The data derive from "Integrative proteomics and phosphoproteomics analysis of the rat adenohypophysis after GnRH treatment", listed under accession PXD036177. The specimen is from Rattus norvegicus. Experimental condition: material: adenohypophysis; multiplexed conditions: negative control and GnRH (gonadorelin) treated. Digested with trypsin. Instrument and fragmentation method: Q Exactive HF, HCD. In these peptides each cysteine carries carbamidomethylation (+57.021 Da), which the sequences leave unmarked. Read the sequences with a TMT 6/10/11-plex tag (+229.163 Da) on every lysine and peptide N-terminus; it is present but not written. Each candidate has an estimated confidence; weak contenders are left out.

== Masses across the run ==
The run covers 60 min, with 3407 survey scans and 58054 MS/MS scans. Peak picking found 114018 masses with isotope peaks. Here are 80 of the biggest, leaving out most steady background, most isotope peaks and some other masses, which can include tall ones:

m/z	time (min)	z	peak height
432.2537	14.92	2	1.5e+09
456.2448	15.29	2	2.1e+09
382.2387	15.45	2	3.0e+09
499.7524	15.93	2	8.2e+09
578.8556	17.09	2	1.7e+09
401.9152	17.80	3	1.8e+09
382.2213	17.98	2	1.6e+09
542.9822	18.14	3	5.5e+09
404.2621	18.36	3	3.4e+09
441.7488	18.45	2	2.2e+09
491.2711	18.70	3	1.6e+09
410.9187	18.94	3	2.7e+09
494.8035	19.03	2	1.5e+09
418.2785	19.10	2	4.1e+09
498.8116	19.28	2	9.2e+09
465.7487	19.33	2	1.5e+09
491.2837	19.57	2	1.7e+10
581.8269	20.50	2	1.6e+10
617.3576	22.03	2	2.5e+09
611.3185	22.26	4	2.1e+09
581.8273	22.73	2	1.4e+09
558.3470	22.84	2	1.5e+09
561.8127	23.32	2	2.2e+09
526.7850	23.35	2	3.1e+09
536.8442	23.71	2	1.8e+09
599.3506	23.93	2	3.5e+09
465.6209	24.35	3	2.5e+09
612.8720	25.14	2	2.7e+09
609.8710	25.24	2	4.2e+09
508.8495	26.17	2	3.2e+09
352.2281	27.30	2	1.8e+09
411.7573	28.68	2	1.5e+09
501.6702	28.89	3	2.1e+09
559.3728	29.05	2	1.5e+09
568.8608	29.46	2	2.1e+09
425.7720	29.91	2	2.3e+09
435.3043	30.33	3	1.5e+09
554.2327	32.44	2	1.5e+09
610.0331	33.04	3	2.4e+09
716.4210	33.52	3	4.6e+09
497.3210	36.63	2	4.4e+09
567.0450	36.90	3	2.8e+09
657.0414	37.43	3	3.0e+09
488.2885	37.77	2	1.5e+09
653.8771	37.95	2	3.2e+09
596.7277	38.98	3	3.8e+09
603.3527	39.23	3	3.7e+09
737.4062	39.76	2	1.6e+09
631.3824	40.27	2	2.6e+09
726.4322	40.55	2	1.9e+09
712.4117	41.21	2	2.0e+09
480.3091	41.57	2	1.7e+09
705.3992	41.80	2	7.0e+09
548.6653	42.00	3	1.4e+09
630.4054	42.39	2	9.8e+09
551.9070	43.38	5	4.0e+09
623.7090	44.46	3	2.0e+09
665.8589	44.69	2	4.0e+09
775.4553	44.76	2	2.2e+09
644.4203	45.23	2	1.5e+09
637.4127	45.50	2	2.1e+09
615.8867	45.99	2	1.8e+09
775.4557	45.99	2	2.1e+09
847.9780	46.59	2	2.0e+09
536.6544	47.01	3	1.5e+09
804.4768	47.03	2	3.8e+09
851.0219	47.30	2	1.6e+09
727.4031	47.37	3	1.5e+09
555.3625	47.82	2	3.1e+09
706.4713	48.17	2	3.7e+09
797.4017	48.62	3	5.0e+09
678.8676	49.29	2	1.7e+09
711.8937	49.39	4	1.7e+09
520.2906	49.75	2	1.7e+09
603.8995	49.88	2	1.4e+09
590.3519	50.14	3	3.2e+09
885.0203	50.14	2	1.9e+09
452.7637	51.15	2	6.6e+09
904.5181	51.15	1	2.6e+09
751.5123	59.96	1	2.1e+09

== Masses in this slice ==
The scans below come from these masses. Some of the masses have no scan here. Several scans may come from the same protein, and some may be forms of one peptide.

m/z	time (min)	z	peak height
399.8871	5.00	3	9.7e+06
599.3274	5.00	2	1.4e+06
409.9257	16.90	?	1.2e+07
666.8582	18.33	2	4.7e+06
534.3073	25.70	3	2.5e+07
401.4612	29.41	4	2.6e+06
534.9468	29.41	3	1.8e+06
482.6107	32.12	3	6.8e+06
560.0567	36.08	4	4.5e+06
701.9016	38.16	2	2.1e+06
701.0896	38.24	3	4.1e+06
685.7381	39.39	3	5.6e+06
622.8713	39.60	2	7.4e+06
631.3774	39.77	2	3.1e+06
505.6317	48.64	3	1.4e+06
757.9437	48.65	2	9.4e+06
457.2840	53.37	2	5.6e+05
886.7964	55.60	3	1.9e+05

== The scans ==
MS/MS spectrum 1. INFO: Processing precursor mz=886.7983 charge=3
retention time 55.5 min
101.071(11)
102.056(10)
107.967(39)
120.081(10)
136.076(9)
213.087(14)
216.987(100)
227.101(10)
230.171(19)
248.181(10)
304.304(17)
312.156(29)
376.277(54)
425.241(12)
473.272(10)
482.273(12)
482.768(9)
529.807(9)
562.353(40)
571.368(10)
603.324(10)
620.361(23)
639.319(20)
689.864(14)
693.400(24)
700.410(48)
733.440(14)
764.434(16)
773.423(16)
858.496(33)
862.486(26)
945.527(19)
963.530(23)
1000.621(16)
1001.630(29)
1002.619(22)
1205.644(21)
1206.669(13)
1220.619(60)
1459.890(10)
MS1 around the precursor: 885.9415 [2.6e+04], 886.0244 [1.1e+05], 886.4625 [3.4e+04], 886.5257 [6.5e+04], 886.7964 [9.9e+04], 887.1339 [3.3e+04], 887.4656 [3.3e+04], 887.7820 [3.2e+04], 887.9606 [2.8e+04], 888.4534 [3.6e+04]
Annotated peaks: 376.277: y1 | 562.353: y2 | 693.400: y3 | 764.434: y4 | 1220.619: y8 | 620.361: b4 | 733.440: b5 | 862.486: b6 | 963.530: b7 | 1205.644: b9 | 945.527: b7-H2O | 102.056: immonium E | 120.081: immonium F | 230.171: intact tag
Shortlist:
1. ATAFLETLEMTPETEAMWK as its M+1 isotope [0.99]

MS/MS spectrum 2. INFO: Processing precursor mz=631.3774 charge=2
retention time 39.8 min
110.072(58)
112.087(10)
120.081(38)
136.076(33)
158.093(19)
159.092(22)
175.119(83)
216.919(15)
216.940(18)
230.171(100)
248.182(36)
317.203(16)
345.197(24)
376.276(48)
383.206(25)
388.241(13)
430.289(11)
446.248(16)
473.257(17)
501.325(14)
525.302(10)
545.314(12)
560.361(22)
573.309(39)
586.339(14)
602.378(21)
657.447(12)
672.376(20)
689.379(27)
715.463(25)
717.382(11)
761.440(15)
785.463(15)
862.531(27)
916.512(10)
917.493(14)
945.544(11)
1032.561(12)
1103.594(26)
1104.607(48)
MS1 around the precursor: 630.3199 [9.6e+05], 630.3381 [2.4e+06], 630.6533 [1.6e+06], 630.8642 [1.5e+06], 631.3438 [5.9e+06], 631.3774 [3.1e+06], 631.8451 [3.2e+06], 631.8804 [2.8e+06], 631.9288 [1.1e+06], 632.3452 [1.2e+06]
Annotated peaks: 175.119: y1 | 761.440: y6 | 945.544: y8 | 317.203: b1 | 388.241: b2 | 501.325: b3 | 602.378: b4 | 715.463: b5 | 862.531: b6 | 158.093: y1-NH3 | 383.206: y3-NH3 | 112.087: immonium R-NH3 | 120.081: immonium F | 230.171: intact tag
Shortlist:
1. SAITIFPQR [0.99]

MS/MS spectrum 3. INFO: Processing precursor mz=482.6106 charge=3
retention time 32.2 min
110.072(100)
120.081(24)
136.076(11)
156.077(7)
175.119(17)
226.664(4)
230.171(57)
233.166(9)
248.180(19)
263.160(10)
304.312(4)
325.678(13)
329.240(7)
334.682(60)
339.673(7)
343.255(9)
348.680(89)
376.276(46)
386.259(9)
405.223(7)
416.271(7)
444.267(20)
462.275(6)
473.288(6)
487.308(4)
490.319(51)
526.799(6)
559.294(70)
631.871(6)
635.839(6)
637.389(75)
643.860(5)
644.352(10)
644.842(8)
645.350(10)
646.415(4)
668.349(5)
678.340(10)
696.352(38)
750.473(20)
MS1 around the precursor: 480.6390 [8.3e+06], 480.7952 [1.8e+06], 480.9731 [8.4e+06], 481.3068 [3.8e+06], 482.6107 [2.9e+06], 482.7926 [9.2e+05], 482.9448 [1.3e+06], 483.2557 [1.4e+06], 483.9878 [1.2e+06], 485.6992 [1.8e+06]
Annotated peaks: 376.276: y1 | 490.319: y2 | 637.389: y3 | 750.473: y4 | 329.240: b1 | 444.267: b2 | 559.294: b3 | 696.352: b4 | 348.680: b4 2+ | 405.223: b5 2+ | 473.288: y2-NH3 | 678.340: b4-H2O | 339.673: b4-H2O 2+ | 416.271: a2 | 110.072: immonium H | 120.081: immonium F | 230.171: intact tag
Shortlist:
1. VDN[Deamidated]HLFNK [0.99]

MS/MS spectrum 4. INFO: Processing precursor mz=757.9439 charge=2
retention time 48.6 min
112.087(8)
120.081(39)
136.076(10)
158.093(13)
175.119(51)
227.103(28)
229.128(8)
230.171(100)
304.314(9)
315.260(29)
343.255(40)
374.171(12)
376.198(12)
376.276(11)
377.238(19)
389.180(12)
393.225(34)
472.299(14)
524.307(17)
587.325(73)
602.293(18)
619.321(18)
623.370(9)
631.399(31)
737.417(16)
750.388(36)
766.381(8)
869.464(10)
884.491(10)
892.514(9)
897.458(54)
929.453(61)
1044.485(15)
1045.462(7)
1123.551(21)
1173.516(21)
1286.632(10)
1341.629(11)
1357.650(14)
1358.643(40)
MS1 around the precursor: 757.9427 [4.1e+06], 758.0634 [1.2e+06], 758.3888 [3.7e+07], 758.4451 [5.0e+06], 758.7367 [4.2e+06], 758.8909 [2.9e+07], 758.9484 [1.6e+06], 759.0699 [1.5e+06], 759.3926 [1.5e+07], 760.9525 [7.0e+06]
Annotated peaks: 376.276: y1 | 631.399: y4 | 892.514: y6 | 377.238: b1 | 524.307: b2 | 623.370: b3 | 737.417: b4 | 884.491: b5 | 120.081: immonium F | 230.171: intact tag
Shortlist:
1. FFVNFPSAK [0.99]
Further peaks fit a co-eluting peptide: IEDYFPEFAR (2+), giving 175.119: y1 | 393.225: y3 | 472.299: b2 | 587.325: b3 | 619.321: y5 | 750.388: b4 | 897.458: b5 | 929.453: y7 | 1044.485: y8 | 1123.551: b7 | 1173.516: y9

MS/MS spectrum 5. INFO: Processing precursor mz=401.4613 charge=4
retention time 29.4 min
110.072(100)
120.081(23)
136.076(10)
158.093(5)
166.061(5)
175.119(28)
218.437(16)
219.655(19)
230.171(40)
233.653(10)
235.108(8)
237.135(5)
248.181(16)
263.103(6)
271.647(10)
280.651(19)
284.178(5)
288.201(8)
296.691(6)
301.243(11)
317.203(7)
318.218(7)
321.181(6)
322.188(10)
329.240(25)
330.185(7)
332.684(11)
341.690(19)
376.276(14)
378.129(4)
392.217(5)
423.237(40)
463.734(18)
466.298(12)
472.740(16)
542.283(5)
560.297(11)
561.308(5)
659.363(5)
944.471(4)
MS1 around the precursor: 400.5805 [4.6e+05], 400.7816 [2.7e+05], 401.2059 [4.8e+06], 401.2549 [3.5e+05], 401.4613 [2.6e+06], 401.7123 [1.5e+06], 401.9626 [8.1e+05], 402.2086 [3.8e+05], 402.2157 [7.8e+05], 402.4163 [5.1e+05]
Annotated peaks: 175.119: y1 | 322.188: y2 | 423.237: y3 | 560.297: y4 | 280.651: y4 2+ | 659.363: y5 | 330.185: y5 2+ | 329.240: b1 | 466.298: b2 | 233.653: b2 2+ | 284.178: b3 2+ | 341.690: b4 2+ | 944.471: b6 | 472.740: b6 2+ | 158.093: y1-NH3 | 542.283: y4-H2O | 271.647: y4-H2O 2+ | 321.181: y5-H2O 2+ | 332.684: b4-H2O 2+ | 463.734: b6-H2O 2+ | 301.243: a1 | 235.108: int DF-CO | 237.135: int VH | 263.103: int DF | 378.129: int DFD | 110.072: immonium H | 120.081: immonium F | 230.171: intact tag
Shortlist:
1. VHTDFDVHTFR [0.99]

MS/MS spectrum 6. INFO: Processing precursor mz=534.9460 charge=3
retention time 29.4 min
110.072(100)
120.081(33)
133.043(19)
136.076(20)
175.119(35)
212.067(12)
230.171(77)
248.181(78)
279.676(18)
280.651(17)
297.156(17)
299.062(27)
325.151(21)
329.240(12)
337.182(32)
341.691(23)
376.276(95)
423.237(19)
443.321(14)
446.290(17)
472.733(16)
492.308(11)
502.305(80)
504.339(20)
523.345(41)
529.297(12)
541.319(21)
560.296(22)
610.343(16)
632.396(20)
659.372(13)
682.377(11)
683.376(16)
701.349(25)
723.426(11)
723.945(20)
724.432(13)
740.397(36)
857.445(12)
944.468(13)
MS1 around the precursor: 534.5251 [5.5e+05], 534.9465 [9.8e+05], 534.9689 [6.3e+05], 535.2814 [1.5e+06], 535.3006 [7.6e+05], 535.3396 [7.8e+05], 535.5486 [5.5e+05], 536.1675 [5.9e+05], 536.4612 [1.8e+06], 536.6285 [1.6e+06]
The same neutral mass as scan 5, at another charge and at about the same time. Shared peaks include that scan's b4 2+, b6, b6 2+, y1, y3, y4, y4 2+ and y5.
Annotated peaks: 175.119: y1 | 423.237: y3 | 560.296: y4 | 280.651: y4 2+ | 659.372: y5 | 329.240: b1 | 682.377: b4 | 341.691: b4 2+ | 944.468: b6 | 472.733: b6 2+ | 110.072: immonium H | 120.081: immonium F | 230.171: intact tag
Shortlist:
1. VHTDFDVHTFR [0.99]

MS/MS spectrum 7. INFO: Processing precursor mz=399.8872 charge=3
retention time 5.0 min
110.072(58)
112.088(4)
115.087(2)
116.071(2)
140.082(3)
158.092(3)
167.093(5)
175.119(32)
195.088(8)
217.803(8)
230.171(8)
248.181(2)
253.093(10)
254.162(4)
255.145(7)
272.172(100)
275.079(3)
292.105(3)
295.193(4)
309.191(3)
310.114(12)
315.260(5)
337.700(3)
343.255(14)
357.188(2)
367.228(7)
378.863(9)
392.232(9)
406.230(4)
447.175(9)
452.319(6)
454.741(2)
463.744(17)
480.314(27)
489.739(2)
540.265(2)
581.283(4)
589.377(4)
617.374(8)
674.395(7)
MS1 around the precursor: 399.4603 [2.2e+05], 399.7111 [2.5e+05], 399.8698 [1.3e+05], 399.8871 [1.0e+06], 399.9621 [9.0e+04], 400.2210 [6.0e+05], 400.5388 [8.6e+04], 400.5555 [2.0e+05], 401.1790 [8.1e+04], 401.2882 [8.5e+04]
Annotated peaks: 175.119: y1 | 272.172: y2 | 581.283: y5 | 343.255: b1 | 480.314: b2 | 617.374: b3 | 309.191: b3 2+ | 674.395: b4 | 337.700: b4 2+ | 406.230: b5 2+ | 463.744: b6 2+ | 158.092: y1-NH3 | 254.162: y2-H2O | 255.145: y2-NH3 | 454.741: b6-H2O 2+ | 315.260: a1 | 452.319: a2 | 589.377: a3 | 167.093: int HG-CO | 195.088: int HG | 253.093: int HD | 310.114: int GHD | 447.175: int HGHD | 110.072: immonium H | 112.088: immonium R-NH3 | 230.171: intact tag
Shortlist:
1. LHHGHDPR [0.99]

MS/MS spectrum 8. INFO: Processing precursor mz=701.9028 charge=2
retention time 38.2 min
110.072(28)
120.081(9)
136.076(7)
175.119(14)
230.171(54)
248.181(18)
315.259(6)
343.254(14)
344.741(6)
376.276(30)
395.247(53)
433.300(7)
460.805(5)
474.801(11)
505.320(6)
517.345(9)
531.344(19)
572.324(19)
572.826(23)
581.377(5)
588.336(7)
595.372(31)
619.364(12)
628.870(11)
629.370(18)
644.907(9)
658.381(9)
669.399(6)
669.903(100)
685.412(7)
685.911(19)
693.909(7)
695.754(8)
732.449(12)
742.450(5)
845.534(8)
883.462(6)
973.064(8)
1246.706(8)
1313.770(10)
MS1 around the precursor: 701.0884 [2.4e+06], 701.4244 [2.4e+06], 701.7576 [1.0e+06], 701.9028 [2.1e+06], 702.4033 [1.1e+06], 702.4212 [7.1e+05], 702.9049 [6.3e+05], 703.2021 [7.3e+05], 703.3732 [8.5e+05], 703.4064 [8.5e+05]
Annotated peaks: 175.119: y1 | 343.254: b1 | 883.462: y9-CH4SO | 315.259: a1 | 669.903: precursor-CH4SO 2+ | 230.171: intact tag
Shortlist:
1. LISGPLSPM[Oxidation]SR [0.60]

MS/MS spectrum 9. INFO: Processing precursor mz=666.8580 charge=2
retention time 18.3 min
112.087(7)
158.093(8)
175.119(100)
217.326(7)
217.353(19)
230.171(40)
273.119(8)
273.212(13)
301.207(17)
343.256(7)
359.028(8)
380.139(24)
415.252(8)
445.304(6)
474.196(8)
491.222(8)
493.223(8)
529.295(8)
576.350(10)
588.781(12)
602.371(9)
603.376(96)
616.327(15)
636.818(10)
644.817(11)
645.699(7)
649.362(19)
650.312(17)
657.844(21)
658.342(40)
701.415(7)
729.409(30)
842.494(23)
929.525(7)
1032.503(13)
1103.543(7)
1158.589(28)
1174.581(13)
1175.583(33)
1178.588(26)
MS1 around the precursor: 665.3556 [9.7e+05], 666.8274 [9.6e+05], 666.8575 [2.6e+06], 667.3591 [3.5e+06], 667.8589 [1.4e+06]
Annotated peaks: 175.119: y1 | 491.222: y4 | 1032.503: y9 | 301.207: b1 | 415.252: b2 | 529.295: b3 | 616.327: b4 | 729.409: b5 | 842.494: b6 | 929.525: b7 | 1158.589: b9 | 158.093: y1-NH3 | 273.119: y2-NH3 | 474.196: y4-NH3 | 273.212: a1 | 701.415: a5 | 657.844: precursor-H2O 2+ | 658.342: precursor-NH3 2+ | 112.087: immonium R-NH3 | 230.171: intact tag
Shortlist:
1. ANNSLISNDR [0.99]

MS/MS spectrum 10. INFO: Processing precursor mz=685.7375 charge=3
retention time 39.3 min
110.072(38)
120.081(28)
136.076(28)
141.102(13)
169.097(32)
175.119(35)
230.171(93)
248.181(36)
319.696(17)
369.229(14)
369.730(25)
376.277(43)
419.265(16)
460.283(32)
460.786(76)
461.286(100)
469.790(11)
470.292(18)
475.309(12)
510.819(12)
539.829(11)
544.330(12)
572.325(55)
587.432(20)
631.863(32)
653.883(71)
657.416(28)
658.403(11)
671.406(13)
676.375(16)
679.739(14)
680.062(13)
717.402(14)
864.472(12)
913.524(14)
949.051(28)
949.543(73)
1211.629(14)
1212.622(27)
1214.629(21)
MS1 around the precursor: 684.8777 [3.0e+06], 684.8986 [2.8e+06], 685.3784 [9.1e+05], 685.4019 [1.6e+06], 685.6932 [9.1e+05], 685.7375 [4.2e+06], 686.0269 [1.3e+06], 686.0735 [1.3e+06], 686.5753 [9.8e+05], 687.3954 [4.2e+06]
Annotated peaks: 376.277: y1 | 475.309: y4 2+ | 539.829: y5 2+ | 717.402: b5 | 864.472: b6 | 679.739: precursor-H2O 3+ | 680.062: precursor-NH3 3+ | 120.081: immonium F | 230.171: intact tag
Shortlist:
1. SESIAFIEESKK [0.90]

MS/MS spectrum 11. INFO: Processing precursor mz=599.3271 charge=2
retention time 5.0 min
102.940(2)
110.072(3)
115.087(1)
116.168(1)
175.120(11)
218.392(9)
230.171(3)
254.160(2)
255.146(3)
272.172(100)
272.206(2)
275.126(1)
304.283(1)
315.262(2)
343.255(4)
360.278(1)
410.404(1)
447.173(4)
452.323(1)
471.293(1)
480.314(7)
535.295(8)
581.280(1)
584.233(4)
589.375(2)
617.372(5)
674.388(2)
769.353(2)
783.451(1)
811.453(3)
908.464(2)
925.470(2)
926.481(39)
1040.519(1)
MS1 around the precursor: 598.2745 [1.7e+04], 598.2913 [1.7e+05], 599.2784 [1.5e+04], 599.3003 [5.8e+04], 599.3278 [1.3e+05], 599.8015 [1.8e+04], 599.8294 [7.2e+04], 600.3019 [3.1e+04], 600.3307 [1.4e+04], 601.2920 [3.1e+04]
Same neutral mass as scan 7, at another charge and at about the same time. Recurring here: scan 7's b1, b2, b3, b4, y1, y2 and y5.
Annotated peaks: 175.120: y1 | 272.172: y2 | 581.280: y5 | 343.255: b1 | 480.314: b2 | 617.372: b3 | 674.388: b4 | 811.453: b5 | 926.481: b6 | 254.160: y2-H2O | 255.146: y2-NH3 | 908.464: b6-H2O | 315.262: a1 | 452.323: a2 | 589.375: a3 | 275.126: int HH | 447.173: int HGHD | 110.072: immonium H | 230.171: intact tag
Shortlist:
1. LHHGHDPR [0.99]

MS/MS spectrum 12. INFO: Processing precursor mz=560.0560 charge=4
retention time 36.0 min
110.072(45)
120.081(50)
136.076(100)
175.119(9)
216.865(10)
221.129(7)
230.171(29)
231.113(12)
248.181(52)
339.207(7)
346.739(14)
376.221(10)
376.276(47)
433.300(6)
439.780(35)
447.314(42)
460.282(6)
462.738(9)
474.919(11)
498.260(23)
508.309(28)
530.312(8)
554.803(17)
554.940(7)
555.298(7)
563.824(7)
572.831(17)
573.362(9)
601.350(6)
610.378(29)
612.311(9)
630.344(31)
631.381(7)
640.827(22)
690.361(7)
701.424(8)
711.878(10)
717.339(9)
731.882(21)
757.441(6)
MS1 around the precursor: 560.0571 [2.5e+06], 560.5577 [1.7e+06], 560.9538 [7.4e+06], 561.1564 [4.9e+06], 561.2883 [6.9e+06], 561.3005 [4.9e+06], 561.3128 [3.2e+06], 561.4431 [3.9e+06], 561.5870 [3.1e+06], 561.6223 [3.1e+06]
Annotated peaks: -
Shortlist: not identified

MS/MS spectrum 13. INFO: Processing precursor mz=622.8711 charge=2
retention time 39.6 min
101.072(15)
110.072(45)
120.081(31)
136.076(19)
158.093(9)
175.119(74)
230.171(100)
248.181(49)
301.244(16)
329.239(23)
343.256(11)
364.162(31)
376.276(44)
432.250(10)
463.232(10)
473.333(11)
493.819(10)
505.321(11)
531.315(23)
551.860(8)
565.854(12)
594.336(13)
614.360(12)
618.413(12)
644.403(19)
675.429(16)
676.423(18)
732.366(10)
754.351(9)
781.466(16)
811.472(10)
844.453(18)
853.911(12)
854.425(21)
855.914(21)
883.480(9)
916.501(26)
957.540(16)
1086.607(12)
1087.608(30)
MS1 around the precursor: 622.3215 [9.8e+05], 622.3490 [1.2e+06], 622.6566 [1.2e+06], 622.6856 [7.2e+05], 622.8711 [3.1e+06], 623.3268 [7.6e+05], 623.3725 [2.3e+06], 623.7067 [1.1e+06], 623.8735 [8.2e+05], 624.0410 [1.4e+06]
Annotated peaks: 175.119: y1 | 916.501: y7 | 329.239: b1 | 844.453: b5 | 957.540: b6 | 158.093: y1-NH3 | 301.244: a1 | 614.360: precursor-NH3 2+ | 101.072: immonium Q | 230.171: intact tag
Shortlist:
1. VWNSQLIR [0.99]

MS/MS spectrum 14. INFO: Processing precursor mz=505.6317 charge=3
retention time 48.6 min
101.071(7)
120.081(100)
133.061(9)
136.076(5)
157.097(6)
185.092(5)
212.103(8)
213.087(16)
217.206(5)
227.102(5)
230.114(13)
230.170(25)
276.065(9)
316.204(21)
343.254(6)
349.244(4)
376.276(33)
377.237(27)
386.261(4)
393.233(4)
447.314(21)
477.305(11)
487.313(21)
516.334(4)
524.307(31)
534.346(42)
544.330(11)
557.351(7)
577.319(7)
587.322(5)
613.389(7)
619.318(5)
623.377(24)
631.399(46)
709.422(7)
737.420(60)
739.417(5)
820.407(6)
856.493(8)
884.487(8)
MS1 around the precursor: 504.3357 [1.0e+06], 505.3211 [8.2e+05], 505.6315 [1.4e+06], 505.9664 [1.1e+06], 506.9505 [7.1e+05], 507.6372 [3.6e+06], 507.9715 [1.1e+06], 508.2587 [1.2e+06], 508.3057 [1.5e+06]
The same neutral mass as scan 4, at another charge and at about the same time. The peaks in common include that scan's b1, b2, b3, b4, b5, y1 and y4.
Annotated peaks: 376.276: y1 | 447.314: y2 | 534.346: y3 | 631.399: y4 | 316.204: y4 2+ | 377.237: b1 | 524.307: b2 | 623.377: b3 | 737.420: b4 | 884.487: b5 | 516.334: y3-H2O | 613.389: y4-H2O | 349.244: a1 | 709.422: a4 | 856.493: a5 | 157.097: int PS-CO | 185.092: int PS | 120.081: immonium F | 230.170: intact tag
Shortlist:
1. FFVNFPSAK [0.99]

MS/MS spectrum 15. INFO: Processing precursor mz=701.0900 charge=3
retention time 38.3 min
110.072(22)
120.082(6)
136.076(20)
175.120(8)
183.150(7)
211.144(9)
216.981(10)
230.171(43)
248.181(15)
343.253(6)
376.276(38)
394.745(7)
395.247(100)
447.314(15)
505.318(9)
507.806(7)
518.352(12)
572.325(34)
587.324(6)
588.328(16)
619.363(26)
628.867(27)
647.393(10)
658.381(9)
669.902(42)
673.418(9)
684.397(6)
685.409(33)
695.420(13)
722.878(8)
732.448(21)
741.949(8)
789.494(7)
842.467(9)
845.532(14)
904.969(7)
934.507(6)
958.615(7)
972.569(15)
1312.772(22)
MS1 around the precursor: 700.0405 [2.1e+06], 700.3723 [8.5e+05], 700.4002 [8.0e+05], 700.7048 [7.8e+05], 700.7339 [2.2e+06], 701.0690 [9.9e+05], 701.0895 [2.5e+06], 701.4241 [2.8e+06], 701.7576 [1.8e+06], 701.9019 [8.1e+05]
Annotated peaks: 376.276: y1 | 505.318: y2 | 619.363: y3 | 732.448: y4 | 845.532: y5 | 958.615: y6 | 1312.772: y9 | 789.494: b3 | 395.247: b3 2+ | 507.806: b5 2+ | 572.325: b6 2+ | 628.867: b7 2+ | 685.409: b8 2+ | 741.949: b9 2+ | 695.420: precursor-NH3 3+ | 230.171: intact tag
Shortlist:
1. SKDPQEILLNEK [0.99]

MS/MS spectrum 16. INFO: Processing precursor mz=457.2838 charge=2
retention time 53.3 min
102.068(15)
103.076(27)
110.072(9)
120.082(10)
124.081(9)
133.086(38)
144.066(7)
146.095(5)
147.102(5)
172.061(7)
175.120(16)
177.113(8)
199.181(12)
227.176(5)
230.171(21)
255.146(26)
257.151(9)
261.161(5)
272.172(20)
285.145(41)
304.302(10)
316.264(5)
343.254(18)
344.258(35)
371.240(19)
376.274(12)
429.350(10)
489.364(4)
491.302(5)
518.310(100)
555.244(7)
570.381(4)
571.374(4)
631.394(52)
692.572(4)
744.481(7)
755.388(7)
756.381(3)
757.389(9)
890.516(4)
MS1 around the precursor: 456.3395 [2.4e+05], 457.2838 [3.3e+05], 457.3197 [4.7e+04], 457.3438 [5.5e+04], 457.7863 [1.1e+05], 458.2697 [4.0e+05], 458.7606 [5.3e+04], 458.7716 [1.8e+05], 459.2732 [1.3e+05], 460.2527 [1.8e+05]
Annotated peaks: -
Shortlist: unidentified

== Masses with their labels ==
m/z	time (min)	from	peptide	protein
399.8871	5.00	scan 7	LHHGHDPR	Prrc2a
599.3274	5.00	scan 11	LHHGHDPR	Prrc2a
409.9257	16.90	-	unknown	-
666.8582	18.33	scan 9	ANNSLISNDR	a variant or close relative of Nos1
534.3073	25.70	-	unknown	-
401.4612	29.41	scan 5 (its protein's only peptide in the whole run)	VHTDFDVHTFR	Similar to mKIAA1924 protein (Predicted), isoform CRA_a (A6HD69) (rests on one peptide)
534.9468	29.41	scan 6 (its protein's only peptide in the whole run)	VHTDFDVHTFR	Similar to mKIAA1924 protein (Predicted), isoform CRA_a (A6HD69) (rests on one peptide)
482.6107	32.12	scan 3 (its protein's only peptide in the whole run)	VDN[Deamidated]HLFNK	Pip4k2b (or a close relative) (rests on one peptide)
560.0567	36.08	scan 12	unknown	-
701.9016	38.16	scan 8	LISGPLSPM[Oxidation]SR (uncertain)	Prrc2a, if the peptide is right
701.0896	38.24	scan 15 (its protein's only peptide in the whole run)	SKDPQEILLNEK	Bche (rests on one peptide)
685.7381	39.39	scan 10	SESIAFIEESKK	Nos1
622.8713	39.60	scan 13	VWNSQLIR	Nos1
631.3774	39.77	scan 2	SAITIFPQR	Nos1
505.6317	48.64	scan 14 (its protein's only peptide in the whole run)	FFVNFPSAK	Cygb (rests on one peptide)
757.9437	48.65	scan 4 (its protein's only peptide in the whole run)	FFVNFPSAK	Cygb (rests on one peptide)
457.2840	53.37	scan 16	unknown	-
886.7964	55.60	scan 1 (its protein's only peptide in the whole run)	ATAFLETLEMTPETEAMWK as its M+1 isotope	Ift172 (rests on one peptide)

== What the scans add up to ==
- Scans 2, 9, 10 and 13: 4 peptides of Nitric oxide synthase 1 (Nos1, P29476) or of its close relatives.